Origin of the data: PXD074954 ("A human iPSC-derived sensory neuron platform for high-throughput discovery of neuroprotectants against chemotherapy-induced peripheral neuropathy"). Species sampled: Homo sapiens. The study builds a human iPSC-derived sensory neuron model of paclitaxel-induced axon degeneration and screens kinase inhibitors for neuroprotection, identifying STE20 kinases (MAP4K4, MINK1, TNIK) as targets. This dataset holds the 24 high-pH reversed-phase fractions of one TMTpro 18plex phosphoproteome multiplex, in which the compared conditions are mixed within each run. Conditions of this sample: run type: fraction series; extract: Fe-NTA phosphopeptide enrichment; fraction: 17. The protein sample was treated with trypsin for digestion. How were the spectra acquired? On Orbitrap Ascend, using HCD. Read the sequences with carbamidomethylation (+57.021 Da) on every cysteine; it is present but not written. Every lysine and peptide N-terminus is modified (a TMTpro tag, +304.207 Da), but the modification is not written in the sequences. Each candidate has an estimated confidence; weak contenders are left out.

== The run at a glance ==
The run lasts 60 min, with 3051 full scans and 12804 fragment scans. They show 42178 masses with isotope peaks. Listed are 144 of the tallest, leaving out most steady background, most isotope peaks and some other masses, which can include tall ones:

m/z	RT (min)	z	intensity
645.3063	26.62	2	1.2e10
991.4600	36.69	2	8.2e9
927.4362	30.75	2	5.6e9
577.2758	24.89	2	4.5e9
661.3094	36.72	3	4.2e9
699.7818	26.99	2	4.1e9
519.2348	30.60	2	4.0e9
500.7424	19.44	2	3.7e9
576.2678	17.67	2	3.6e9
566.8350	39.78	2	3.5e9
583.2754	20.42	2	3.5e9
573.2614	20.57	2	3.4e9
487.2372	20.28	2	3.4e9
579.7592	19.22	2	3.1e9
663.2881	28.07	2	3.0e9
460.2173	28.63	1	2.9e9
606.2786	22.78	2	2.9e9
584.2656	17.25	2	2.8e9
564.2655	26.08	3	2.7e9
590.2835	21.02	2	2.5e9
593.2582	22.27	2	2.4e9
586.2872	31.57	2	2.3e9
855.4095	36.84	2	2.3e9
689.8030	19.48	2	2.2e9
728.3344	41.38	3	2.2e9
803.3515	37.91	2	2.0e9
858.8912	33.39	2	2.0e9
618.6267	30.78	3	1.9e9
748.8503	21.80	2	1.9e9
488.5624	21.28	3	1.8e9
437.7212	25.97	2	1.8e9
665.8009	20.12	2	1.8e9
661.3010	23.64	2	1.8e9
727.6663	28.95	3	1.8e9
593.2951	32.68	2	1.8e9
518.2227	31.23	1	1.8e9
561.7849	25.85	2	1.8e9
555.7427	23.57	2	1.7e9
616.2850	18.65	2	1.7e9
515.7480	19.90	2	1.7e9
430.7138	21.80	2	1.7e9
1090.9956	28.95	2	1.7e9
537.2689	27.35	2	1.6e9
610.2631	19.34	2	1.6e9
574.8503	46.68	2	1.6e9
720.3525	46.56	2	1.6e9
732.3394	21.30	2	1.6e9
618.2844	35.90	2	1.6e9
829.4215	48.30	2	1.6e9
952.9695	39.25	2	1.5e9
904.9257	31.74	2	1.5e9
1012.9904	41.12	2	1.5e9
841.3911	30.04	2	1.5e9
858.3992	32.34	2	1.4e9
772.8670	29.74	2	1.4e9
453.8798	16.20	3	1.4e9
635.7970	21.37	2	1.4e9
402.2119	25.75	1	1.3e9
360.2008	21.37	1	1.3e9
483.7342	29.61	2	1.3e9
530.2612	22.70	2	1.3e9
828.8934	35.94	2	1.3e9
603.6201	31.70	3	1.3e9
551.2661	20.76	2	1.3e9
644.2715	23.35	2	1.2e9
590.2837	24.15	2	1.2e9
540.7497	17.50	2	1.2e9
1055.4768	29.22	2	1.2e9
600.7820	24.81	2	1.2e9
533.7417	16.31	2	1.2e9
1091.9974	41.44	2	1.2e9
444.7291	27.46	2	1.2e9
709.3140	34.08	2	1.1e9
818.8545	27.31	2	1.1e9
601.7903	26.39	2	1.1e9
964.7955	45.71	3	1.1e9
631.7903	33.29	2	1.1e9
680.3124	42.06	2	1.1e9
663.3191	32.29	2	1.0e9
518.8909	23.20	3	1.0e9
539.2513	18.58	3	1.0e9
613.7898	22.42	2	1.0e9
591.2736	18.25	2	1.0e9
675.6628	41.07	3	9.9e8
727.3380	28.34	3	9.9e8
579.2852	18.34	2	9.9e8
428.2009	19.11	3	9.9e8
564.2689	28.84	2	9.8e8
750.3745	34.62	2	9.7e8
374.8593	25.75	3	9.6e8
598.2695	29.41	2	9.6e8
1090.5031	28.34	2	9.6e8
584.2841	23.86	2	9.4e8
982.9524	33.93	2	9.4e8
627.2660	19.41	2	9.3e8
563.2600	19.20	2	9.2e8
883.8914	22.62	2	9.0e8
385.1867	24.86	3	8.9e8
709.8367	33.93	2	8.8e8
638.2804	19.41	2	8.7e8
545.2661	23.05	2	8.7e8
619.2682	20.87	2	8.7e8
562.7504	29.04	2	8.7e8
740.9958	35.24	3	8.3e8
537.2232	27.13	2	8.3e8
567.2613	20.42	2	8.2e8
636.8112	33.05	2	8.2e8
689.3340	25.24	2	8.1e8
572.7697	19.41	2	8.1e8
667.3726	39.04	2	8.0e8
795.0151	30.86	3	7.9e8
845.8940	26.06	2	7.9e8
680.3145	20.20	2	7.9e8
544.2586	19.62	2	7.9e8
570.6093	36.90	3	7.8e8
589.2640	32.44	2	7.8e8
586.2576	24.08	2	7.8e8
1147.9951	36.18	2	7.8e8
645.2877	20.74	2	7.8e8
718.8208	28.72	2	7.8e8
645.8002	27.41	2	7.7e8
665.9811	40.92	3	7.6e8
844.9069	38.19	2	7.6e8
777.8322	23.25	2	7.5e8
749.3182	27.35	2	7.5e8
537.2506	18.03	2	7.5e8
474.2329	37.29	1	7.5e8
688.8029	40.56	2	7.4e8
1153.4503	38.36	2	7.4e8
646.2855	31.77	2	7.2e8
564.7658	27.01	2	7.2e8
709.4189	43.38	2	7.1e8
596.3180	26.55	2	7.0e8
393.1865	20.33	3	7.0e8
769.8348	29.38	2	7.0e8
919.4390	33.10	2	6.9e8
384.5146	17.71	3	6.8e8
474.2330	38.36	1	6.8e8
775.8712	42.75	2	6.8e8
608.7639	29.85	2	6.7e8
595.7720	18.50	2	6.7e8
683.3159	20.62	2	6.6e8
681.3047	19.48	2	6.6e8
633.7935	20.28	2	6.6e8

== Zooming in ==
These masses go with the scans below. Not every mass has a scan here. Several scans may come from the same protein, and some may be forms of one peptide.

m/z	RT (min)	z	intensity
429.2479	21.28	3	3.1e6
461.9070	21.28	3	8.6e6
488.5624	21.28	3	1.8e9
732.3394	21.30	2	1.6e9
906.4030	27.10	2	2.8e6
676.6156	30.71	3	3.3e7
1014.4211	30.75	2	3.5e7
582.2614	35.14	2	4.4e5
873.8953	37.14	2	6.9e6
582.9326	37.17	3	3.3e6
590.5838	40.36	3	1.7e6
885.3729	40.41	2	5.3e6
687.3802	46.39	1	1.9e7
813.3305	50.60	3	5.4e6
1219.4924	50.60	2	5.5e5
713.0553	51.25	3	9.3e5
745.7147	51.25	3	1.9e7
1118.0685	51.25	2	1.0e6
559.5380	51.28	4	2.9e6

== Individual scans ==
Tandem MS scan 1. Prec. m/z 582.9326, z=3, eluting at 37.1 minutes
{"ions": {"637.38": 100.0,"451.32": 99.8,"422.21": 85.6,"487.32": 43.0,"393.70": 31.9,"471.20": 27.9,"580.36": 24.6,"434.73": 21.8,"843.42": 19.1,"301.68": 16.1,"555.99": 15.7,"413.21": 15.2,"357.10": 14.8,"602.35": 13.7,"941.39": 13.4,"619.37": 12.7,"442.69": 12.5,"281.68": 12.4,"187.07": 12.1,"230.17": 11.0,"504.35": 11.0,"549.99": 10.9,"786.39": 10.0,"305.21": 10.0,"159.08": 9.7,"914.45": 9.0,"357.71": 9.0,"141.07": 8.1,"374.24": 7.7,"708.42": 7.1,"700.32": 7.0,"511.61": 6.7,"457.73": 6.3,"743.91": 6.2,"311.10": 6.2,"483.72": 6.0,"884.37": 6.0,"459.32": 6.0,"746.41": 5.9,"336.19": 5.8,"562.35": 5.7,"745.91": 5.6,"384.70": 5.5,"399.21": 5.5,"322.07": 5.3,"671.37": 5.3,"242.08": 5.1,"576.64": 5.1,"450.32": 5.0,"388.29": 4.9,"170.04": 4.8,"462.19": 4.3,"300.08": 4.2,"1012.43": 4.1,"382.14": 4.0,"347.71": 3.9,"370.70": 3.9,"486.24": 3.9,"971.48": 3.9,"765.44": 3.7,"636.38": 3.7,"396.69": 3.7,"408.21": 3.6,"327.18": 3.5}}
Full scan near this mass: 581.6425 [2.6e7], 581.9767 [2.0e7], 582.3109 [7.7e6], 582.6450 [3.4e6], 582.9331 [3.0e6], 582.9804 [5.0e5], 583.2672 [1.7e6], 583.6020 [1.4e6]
Peak assignments: y1 +K at 451.32, y2 +E at 580.36, y3 +G at 637.38, y4 +A at 708.42, y5 +G at 765.44, b3 +S[Phospho]LD at 700.32, y2-18 at 562.35, y2-18^2 at 281.68, y3-18 at 619.37, b2-98 at 487.32, b3-98 at 602.35, b5-98 at 884.37, b6-98 at 941.39, b7-98 at 1012.43, internal GE-28 at 159.08, internal GE at 187.07, cleaved tag at 305.21
Putative IDs:
1. S[Phospho]LDS[Phospho]N[Deamidated]GAGEK, probable, 90%
From: Bcl-2-like protein 13 (BCL2L13, Q9BXK5)

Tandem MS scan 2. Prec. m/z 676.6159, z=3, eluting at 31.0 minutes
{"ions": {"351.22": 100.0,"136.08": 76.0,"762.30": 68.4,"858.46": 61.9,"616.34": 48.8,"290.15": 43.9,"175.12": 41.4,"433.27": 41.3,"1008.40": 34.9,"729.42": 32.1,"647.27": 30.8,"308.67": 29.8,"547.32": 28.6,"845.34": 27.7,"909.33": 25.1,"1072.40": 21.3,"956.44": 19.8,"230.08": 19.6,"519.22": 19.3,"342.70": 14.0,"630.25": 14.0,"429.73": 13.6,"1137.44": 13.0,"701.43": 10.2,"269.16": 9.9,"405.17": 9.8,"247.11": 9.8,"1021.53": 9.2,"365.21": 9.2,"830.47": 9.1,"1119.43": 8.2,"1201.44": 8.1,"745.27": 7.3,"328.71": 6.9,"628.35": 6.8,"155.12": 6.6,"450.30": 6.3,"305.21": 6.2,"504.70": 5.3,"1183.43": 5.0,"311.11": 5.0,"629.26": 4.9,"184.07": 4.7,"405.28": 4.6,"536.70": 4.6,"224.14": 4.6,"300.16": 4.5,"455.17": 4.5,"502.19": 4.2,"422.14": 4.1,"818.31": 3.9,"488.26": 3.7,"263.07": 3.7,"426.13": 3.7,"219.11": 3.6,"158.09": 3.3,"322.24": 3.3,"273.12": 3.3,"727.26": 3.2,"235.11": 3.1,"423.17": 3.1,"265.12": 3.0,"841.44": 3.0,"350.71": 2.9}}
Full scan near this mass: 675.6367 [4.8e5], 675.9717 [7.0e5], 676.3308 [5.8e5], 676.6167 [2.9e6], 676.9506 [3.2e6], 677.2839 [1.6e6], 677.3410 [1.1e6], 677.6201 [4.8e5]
Peak assignments: y1 +R at 175.12, y2 +D at 290.15, y3 +D at 405.17, y4 +N at 519.22, y5 +Q at 647.27, y6 +D at 762.30, y7 +M[Oxidation] at 909.33, y7^2 at 455.17, y8 +Y at 1072.40, y8^2 at 536.70, y9 +E at 1201.44, b1 +Q at 433.27, b2 +N at 547.32, b5 +S[Phospho]LE at 956.44, y1-17 at 158.09, y2-17 at 273.12, y4-17 at 502.19, y5-18 at 629.26, y5-17 at 630.25, y6-17 at 745.27, y7-64 at 845.34, y7-64^2 at 423.17, y8-64 at 1008.40, y8-64^2 at 504.70, y9-64 at 1137.44, y9-18 at 1183.43, b3-98 at 616.34, b4-98 at 729.42, b5-98 at 858.46, b6-98 at 1021.53, a1 at 405.28, internal M[Oxidation]D at 263.07, internal YM[Oxidation] at 311.11, internal YM[Oxidation]D at 426.13, Imm-Y at 136.08, cleaved tag at 305.21
Putative IDs:
1. QNS[Phospho]LEYM[Oxidation]DQNDDR, confident, 99%
From: Hepatic and glial cell adhesion molecule (HEPACAM, Q14CZ8)

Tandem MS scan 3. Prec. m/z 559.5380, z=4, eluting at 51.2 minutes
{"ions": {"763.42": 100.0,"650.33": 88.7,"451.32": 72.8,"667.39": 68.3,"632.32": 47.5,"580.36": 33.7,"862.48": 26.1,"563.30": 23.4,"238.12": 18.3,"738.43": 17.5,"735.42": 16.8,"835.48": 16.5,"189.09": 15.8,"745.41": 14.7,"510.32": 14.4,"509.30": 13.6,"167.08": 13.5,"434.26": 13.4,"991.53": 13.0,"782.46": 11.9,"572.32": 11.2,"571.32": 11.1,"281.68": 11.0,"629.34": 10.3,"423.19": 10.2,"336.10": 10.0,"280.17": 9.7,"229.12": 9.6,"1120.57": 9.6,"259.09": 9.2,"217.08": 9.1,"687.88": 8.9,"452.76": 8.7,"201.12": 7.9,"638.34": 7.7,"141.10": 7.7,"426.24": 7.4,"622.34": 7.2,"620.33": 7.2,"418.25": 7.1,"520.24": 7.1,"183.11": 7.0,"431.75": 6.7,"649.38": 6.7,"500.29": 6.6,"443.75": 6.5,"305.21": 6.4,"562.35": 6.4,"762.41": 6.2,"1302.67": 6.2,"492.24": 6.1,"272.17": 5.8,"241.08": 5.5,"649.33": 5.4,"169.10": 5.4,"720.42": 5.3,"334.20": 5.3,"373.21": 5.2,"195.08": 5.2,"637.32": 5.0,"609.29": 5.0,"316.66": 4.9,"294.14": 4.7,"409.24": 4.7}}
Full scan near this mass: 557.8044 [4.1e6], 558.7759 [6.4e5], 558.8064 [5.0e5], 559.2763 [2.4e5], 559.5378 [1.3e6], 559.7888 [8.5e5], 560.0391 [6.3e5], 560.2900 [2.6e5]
Peak assignments: y1 +K at 451.32, y2 +E at 580.36, y3 +S at 667.39, y3^2 at 334.20, y4 +A at 738.43, y5 +P at 835.48, y5^2 at 418.25, b1 +E at 434.26, b2 +E at 563.30, b3 +S at 650.33, b4 +L at 763.42, b5 +V at 862.48, b6 +E at 991.53, b7 +E at 1120.57, y2-18 at 562.35, y2-18^2 at 281.68, y3-18 at 649.38, y4-18 at 720.42, y5-18^2 at 409.24, y6-98^2 at 452.76, y7-98^2 at 509.30, y9-98^2 at 638.34, y10-98^2 at 687.88, b3-18 at 632.32, b4-18 at 745.41, b9-98 at 1302.67, a3 at 622.34, a4 at 735.42, internal PA-28 at 141.10, internal PA at 169.10, internal SL-18 at 183.11, internal ES-28 at 189.09, internal SL at 201.12, internal ES at 217.08, internal VE at 229.12, internal EE-18 at 241.08, internal EE at 259.09, internal S[Phospho]PA at 336.10, cleaved tag at 305.21
Putative IDs:
1. EESLVEELS[Phospho]PASEK, confident, 99%
From: Bcl-2-like protein 13 (BCL2L13, Q9BXK5)

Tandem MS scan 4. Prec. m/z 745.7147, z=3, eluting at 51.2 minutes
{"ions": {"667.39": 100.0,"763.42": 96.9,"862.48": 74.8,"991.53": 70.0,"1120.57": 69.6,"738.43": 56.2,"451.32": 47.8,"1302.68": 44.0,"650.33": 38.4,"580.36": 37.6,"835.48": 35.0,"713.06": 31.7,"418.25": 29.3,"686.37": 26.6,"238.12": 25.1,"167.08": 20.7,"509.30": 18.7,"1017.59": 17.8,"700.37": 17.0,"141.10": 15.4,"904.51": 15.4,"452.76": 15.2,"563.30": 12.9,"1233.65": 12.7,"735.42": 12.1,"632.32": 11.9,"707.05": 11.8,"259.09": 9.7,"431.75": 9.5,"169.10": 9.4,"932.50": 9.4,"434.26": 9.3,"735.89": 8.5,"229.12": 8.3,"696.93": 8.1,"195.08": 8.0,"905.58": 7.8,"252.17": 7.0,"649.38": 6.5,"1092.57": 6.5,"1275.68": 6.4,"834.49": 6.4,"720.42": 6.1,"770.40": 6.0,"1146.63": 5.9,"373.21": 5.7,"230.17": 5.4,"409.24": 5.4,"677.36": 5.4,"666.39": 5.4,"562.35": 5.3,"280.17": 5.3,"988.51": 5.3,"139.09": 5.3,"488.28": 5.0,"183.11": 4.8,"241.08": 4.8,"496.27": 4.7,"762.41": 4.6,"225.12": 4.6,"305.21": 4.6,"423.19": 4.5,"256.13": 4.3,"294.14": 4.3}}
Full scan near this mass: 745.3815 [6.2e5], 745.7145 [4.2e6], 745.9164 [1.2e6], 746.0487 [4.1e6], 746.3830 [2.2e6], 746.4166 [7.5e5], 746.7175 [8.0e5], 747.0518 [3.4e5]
Same neutral mass as scan 3, in a different charge state and at about the same time. The peaks in common include that scan's b6, b7, y1, y2, y3, y4, y5 and y5^2.
Peak assignments: y1 +K at 451.32, y2 +E at 580.36, y3 +S at 667.39, y4 +A at 738.43, y5 +P at 835.48, y5^2 at 418.25, b1 +E at 434.26, b2 +E at 563.30, b3 +S at 650.33, b4 +L at 763.42, b5 +V at 862.48, b6 +E at 991.53, b7 +E at 1120.57, b8 +L at 1233.65, y2-18 at 562.35, y3-18 at 649.38, y4-18 at 720.42, y5-18^2 at 409.24, y6-98 at 904.51, y6-98^2 at 452.76, y7-98 at 1017.59, y7-98^2 at 509.30, y8-98 at 1146.63, y9-98 at 1275.68, b3-18 at 632.32, b9-98 at 1302.68, a4 at 735.42, a5 at 834.49, a7 at 1092.57, precursor-98^3 at 713.06, internal PA-28 at 141.10, internal PA at 169.10, internal VE at 229.12, internal PAS-18 at 238.12, internal EE-18 at 241.08, internal PAS at 256.13, internal EE at 259.09, cleaved tag at 305.21
Putative IDs:
1. EESLVEELS[Phospho]PASEK, confident, 99%
From: Bcl-2-like protein 13 (BCL2L13, Q9BXK5)

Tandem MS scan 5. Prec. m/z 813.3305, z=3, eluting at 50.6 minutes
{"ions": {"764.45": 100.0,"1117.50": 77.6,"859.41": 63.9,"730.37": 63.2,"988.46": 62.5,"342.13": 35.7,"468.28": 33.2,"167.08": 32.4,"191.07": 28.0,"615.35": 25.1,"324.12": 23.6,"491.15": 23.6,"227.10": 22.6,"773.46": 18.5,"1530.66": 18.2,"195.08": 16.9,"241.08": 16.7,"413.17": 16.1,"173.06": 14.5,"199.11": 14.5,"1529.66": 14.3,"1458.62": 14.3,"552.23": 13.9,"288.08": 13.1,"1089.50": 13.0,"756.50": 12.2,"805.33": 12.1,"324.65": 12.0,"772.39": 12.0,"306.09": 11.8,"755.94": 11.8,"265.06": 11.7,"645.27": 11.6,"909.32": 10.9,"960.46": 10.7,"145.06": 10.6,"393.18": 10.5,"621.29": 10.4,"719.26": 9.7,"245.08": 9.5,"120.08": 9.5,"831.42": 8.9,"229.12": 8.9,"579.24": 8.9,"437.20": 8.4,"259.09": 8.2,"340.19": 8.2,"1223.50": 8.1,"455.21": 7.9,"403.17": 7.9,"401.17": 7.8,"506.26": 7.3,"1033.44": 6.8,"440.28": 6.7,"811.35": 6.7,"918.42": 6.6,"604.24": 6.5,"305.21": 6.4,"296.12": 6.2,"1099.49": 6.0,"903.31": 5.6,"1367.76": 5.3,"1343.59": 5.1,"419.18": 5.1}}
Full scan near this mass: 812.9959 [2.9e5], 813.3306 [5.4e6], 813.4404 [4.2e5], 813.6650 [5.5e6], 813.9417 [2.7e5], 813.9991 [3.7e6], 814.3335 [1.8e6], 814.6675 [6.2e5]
Peak assignments: y2 +GD at 191.07, y3 +D at 306.09, y4 +L at 419.18, y6 +PE at 645.27, y8 +PS[Phospho] at 909.32, b1 +Y at 468.28, b2 +F at 615.35, b3 +D at 730.37, b4 +E at 859.41, b5 +E at 988.46, b6 +E at 1117.50, b8 +PE at 1343.59, b9 +D at 1458.62, b10 +A at 1529.66, y2-18 at 173.06, y3-18 at 288.08, y4-18 at 401.17, y8-98 at 811.35, y12-98 at 1223.50, b6-18 at 1099.49, a1 at 440.28, a4 at 831.42, a5 at 960.46, a6 at 1089.50, internal EP-28 at 199.11, internal EP at 227.10, internal LD at 229.12, internal EE-18 at 241.08, internal DE at 245.08, internal EE at 259.09, internal PS[Phospho] at 265.06, internal PED-18 at 324.12, internal PEL at 340.19, internal PED at 342.13, internal PEDA at 413.17, internal PELD at 455.21, internal PS[Phospho]PE at 491.15, internal PS[Phospho]PEL at 604.24, internal PS[Phospho]PELD at 719.26, Imm-F at 120.08, cleaved tag at 305.21, b10 iso1 at 1530.66
Putative IDs:
1. YFDEEEPEDAPS[Phospho]PELDGD, confident, 99%
From: Coiled-coil domain-containing protein 97 (CCDC97, Q96F63)

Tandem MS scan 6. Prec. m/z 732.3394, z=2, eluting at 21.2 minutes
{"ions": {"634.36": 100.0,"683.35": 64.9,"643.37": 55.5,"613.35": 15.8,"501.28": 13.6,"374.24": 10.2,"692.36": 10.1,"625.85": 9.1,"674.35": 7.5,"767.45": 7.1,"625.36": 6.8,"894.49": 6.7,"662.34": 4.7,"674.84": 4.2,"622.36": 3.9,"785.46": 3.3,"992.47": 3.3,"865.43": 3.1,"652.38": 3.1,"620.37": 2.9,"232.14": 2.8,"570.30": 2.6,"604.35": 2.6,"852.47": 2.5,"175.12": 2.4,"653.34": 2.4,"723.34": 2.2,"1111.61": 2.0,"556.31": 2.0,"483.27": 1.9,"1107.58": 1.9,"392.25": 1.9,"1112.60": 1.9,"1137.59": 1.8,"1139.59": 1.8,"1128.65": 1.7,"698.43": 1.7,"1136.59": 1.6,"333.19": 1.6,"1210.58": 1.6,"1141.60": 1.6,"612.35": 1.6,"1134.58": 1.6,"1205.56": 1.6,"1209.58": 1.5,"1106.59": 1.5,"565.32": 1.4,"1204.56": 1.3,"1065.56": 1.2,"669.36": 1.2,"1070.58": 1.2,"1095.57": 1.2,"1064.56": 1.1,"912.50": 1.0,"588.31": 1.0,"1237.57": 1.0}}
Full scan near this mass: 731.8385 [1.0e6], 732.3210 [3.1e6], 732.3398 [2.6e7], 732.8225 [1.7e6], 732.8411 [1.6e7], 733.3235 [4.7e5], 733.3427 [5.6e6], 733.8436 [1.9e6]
Peak assignments: y1 +R at 175.12, y2 +G at 232.14, y3 +T at 333.19, y5 +PA at 501.28, y9 at 992.47, y5-18 at 483.27, y6-98 at 570.30, y9-98 at 894.49, b4-98 at 698.43, b5-98 at 865.43, precursor-98^2 at 683.35, precursor-18^2 at 723.34
Putative IDs:
1. S[Phospho]PARS[Phospho]PATGR, confident, 99%
From: Hepatic and glial cell adhesion molecule (HEPACAM, Q14CZ8)

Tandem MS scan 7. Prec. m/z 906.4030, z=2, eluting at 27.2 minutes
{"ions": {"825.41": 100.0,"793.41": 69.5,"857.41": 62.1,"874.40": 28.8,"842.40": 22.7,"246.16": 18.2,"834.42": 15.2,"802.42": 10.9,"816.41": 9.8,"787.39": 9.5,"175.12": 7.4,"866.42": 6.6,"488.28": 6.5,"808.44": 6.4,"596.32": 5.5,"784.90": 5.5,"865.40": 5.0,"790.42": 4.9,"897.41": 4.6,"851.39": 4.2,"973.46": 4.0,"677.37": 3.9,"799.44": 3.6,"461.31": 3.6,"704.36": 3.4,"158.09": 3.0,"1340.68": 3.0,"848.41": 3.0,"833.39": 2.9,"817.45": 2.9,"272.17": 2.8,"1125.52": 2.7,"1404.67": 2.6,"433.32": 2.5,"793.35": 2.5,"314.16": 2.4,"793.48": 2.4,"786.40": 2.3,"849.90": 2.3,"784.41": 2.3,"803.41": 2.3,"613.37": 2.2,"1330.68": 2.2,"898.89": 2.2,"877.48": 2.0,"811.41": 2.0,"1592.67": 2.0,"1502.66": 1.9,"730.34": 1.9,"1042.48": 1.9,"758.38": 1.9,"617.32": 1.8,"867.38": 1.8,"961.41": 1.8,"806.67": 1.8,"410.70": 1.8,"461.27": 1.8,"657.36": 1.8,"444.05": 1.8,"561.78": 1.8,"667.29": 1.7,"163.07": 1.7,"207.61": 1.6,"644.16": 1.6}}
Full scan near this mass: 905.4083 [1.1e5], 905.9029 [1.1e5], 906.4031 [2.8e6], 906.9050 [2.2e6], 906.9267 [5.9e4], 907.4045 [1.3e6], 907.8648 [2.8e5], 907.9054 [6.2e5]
Peak assignments: y1 +R at 175.12, y2 +A at 246.16, y4 +IE at 488.28, y5 +E at 617.32, y6 +S at 704.36, y7 +M[Oxidation] at 851.39, b1 +R at 461.31, b5 at 961.41, y1-17 at 158.09, y7-64 at 787.39, y7-18 at 833.39, y9-64 at 973.46, b3-98 at 677.37, b5-64 at 897.41, a1 at 433.32, precursor-98^2 at 857.41, precursor-64^2 at 874.40
Putative IDs:
1. RM[Oxidation]S[Phospho]ADM[Oxidation]SEIEAR, confident, 99%
From: Mitogen-activated protein kinase kinase kinase 7 (MAP3K7, O43318)

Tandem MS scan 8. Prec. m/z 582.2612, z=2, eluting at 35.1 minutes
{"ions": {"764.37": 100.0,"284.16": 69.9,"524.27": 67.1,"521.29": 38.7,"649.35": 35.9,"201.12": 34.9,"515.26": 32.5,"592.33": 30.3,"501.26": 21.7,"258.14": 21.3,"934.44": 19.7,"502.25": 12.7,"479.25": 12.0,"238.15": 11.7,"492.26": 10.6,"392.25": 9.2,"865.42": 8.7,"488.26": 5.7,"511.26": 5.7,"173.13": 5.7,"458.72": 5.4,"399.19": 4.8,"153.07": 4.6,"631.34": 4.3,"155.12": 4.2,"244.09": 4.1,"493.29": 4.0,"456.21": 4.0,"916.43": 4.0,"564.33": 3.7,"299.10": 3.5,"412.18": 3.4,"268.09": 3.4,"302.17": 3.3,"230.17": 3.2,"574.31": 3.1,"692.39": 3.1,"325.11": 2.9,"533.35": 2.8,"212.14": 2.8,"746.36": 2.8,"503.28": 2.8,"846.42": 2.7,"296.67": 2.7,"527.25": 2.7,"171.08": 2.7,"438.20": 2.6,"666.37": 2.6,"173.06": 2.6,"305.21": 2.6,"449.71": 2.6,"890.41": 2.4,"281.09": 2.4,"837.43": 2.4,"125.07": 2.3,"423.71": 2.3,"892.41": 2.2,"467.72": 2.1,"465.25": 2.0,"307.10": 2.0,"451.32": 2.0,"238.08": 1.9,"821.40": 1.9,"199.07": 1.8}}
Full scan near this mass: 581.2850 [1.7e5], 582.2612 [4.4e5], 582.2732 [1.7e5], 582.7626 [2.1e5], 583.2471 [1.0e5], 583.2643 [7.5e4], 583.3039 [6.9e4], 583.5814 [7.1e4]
Peak assignments: y2 +S[Phospho]L at 299.10, b1 +S at 392.25, b2 +E at 521.29, b3 +A at 592.33, b4 +G at 649.35, b5 +D at 764.37, b6 +T at 865.42, y2-98 at 201.12, y2-18 at 281.09, y3-98 at 302.17, b2-18 at 503.28, b3-18 at 574.31, b4-18 at 631.34, b5-18 at 746.36, b7-98 at 934.44, a2 at 493.29, a3 at 564.33, a6 at 837.43, internal GD at 173.06, internal AGD at 244.09, cleaved tag at 305.21
Putative IDs:
1. SEAGDTS[Phospho]L, confident, 99%
From: G-protein coupled receptor 135 (GPR135, Q8IZ08)

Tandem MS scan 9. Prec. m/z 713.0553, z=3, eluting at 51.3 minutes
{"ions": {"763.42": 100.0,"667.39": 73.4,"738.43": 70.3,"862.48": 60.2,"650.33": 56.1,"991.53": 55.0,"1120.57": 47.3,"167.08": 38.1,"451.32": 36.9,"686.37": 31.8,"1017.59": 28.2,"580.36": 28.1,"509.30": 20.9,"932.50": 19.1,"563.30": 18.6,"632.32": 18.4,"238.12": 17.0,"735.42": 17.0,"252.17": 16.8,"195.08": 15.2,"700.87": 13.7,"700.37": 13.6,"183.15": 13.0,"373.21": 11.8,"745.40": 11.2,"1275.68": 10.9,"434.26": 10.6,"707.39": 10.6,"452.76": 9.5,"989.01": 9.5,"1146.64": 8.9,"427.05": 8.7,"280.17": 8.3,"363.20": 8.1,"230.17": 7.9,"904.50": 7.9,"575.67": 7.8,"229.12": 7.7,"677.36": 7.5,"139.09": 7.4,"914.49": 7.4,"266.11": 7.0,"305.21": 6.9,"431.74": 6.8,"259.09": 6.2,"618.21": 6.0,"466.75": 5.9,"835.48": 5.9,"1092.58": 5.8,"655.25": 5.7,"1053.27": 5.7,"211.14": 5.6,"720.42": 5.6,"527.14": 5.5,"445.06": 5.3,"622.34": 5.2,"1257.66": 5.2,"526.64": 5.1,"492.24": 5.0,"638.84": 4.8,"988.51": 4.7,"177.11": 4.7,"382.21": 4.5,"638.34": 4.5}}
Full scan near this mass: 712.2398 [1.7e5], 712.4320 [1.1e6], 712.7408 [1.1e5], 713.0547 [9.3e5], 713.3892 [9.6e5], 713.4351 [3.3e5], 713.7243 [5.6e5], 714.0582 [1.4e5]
Relative to scan 4, the neutral mass is about 97.98 Da lighter. Recurring here: scan 4's b5, b6, b7, y1, y2, y3, y4 and y5.
Peak assignments: y1 +K at 451.32, y2 +E at 580.36, y3 +S at 667.39, y4 +A at 738.43, y5 +P at 835.48, y6 +S[Dehydrated] at 904.50, y6^2 at 452.76, y7 +L at 1017.59, y7^2 at 509.30, y8 +E at 1146.64, y9 +E at 1275.68, y9^2 at 638.34, b1 +E at 434.26, b2 +E at 563.30, b3 +S at 650.33, b4 +L at 763.42, b5 +V at 862.48, b6 +E at 991.53, b7 +E at 1120.57, y4-18 at 720.42, y9-18 at 1257.66, b3-18 at 632.32, b4-18 at 745.40, a3 at 622.34, a4 at 735.42, a7 at 1092.58, precursor-17^3 at 707.39, internal S[Dehydrated]P-28 at 139.09, internal S[Dehydrated]P at 167.08, internal VE at 229.12, internal S[Dehydrated]PA at 238.12, internal EE at 259.09, internal LS[Dehydrated]P at 280.17, cleaved tag at 305.21, y9^2 iso1 at 638.84
Putative IDs:
1. EESLVEELS[Dehydrated]PASEK, probable, 90%
From: Bcl-2-like protein 13 (BCL2L13, Q9BXK5)

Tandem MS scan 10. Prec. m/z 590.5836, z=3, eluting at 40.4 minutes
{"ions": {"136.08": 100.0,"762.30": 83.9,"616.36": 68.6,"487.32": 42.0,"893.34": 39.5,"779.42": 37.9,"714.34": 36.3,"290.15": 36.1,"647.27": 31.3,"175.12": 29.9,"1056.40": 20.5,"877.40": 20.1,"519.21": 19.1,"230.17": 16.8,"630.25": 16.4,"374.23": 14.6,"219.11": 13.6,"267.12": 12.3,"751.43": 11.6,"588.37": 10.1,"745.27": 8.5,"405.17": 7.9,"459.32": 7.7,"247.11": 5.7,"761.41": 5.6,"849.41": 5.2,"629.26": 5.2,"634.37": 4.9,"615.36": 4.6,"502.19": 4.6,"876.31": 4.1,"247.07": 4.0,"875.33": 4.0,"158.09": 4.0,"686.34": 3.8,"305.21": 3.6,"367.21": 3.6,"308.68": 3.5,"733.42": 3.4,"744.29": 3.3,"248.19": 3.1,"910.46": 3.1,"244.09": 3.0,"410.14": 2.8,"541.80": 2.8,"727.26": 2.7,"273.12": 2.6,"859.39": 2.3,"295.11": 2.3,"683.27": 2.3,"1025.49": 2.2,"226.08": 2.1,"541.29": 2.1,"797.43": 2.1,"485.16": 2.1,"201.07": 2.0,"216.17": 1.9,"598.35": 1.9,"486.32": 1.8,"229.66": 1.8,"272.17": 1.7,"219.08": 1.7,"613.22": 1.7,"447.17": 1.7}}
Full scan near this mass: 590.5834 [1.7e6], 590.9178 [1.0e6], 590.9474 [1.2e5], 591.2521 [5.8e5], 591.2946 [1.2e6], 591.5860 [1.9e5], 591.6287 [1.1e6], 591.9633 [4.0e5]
Against scan 2, the neutral mass is about 258.10 Da lighter. Recurring here: scan 2's y1, y2, y3, y4, y5 and y6.
Peak assignments: y1 +R at 175.12, y2 +D at 290.15, y3 +D at 405.17, y4 +N at 519.21, y5 +Q at 647.27, y6 +D at 762.30, y7 +M at 893.34, y7^2 at 447.17, y8 +Y at 1056.40, b3 +S[Phospho]LE at 714.34, b4 +Y at 877.40, y1-17 at 158.09, y2-17 at 273.12, y4-17 at 502.19, y5-18 at 629.26, y5-17 at 630.25, y6-18 at 744.29, y6-17 at 745.27, y7-18 at 875.33, y7-17 at 876.31, b2-98 at 487.32, b3-98 at 616.36, b4-98 at 779.42, b4-18 at 859.39, b5-98 at 910.46, b6-98 at 1025.49, a3 at 686.34, a4 at 849.41, internal MD-28 at 219.08, internal DQ at 244.09, internal MD at 247.07, internal YM-28 at 267.12, internal YM at 295.11, internal YMD at 410.14, Imm-Y at 136.08, cleaved tag at 305.21
Putative IDs:
1. S[Phospho]LEYMDQNDDR, confident, 99%
From: Hepatic and glial cell adhesion molecule (HEPACAM, Q14CZ8)

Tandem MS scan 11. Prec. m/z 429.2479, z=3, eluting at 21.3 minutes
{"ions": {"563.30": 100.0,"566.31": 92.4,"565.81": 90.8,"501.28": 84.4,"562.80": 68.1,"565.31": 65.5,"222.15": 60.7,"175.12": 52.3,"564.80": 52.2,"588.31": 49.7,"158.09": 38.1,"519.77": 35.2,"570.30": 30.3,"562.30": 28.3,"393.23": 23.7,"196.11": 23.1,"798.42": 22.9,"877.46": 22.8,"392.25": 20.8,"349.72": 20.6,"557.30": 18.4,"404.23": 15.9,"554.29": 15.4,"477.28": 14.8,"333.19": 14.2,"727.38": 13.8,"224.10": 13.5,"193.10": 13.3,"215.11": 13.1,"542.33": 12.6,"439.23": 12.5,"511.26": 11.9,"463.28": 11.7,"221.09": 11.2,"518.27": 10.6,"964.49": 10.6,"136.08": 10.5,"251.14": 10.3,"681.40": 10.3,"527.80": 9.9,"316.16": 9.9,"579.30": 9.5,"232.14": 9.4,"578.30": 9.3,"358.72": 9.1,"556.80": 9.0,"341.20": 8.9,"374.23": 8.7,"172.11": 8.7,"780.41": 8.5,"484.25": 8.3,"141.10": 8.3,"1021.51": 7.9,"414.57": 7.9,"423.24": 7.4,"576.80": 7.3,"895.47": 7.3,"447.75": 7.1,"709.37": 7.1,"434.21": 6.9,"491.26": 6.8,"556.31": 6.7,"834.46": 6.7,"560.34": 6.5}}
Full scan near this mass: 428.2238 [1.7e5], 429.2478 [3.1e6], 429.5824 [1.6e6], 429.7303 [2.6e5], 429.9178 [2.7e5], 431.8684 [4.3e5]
Peak assignments: nothing assigned
Putative IDs: no confident match

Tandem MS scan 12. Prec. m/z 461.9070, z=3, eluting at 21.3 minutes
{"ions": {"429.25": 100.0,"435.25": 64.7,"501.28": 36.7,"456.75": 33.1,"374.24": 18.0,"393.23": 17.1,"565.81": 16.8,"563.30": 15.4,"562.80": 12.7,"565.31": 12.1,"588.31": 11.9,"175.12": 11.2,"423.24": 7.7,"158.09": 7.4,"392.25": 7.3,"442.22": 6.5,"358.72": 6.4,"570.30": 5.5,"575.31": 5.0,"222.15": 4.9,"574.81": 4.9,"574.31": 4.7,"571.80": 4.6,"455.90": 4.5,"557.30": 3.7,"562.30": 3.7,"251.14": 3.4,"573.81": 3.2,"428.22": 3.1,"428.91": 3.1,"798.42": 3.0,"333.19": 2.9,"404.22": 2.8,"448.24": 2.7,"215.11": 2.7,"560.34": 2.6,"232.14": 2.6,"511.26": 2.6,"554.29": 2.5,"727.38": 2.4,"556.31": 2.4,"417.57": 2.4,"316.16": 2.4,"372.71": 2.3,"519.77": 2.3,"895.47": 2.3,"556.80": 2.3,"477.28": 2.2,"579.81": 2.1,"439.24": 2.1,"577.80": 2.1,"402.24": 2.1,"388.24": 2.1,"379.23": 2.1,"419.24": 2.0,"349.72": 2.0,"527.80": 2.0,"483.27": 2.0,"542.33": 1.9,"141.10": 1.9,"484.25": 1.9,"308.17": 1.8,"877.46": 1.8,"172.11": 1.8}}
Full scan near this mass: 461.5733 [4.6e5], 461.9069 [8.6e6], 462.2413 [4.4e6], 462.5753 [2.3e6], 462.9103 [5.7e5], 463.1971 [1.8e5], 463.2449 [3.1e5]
Relative to scan 6, the neutral mass is about 79.97 Da lighter. Shared peaks include that scan's y1, y2, y3 and y5.
Peak assignments: y1 +R at 175.12, y2 +G at 232.14, y3 +T at 333.19, y4 +A at 404.22, y5 +P at 501.28, y5^2 at 251.14, y6 +S at 588.31, y7^2 +R at 372.71, y9^2 +PA at 456.75, b5^2 at 442.22, y1-17 at 158.09, y2-17 at 215.11, y3-17 at 316.16, y5-18 at 483.27, y5-17 at 484.25, y6-18 at 570.30, y7-17 at 727.38, y8-17 at 798.42, y9-17 at 895.47, y9-17^2 at 448.24, b3-98 at 542.33, b4-98^2 at 349.72, b5-98^2 at 393.23, b7-98^2 at 477.28, b8-98^2 at 527.80, b9-98^2 at 556.31, precursor-98^3 at 429.25, precursor-18^3 at 455.90
Putative IDs:
1. S[Phospho]PARSPATGR, confident, 99%
From: Hepatic and glial cell adhesion molecule (HEPACAM, Q14CZ8)

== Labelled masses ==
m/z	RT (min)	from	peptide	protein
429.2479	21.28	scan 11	unlabelled	-
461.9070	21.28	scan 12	S[Phospho]PARSPATGR	HEPACAM
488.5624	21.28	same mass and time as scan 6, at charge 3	S[Phospho]PARS[Phospho]PATGR	HEPACAM
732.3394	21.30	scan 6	S[Phospho]PARS[Phospho]PATGR	HEPACAM
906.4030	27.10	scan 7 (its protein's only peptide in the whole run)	RM[Oxidation]S[Phospho]ADM[Oxidation]SEIEAR	MAP3K7 (rests on one peptide)
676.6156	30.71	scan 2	QNS[Phospho]LEYM[Oxidation]DQNDDR	HEPACAM
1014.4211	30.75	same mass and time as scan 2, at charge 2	QNS[Phospho]LEYM[Oxidation]DQNDDR	HEPACAM
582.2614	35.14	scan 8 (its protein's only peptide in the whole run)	SEAGDTS[Phospho]L	GPR135 (rests on one peptide)
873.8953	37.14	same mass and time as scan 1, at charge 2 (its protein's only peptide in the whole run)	S[Phospho]LDS[Phospho]N[Deamidated]GAGEK	BCL2L13 (rests on one peptide)
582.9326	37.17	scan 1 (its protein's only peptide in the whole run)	S[Phospho]LDS[Phospho]N[Deamidated]GAGEK	BCL2L13 (rests on one peptide)
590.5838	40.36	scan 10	S[Phospho]LEYMDQNDDR	HEPACAM
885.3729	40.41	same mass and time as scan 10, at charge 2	S[Phospho]LEYMDQNDDR	HEPACAM
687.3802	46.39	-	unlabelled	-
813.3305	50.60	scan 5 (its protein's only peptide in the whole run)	YFDEEEPEDAPS[Phospho]PELDGD	CCDC97 (rests on one peptide)
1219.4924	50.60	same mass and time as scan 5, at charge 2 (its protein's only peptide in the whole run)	YFDEEEPEDAPS[Phospho]PELDGD	CCDC97 (rests on one peptide)
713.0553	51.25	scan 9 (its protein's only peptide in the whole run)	EESLVEELS[Dehydrated]PASEK	BCL2L13 (rests on one peptide)
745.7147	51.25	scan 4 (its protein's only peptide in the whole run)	EESLVEELS[Phospho]PASEK	BCL2L13 (rests on one peptide)
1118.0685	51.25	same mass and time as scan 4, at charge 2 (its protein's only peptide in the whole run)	EESLVEELS[Phospho]PASEK	BCL2L13 (rests on one peptide)
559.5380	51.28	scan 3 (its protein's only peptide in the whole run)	EESLVEELS[Phospho]PASEK	BCL2L13 (rests on one peptide)

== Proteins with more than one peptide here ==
- Scans 1, 3, 4 and 9: 2 peptides of Bcl-2-like protein 13 (BCL2L13, Q9BXK5). These scans cover residues 288-297 and 418-431 of its 485 residues.
- Scans 2, 6, 10 and 12: 3 peptides of Hepatic and glial cell adhesion molecule (HEPACAM, Q14CZ8). These scans cover residues 276-288 and 364-373 of its 416 residues.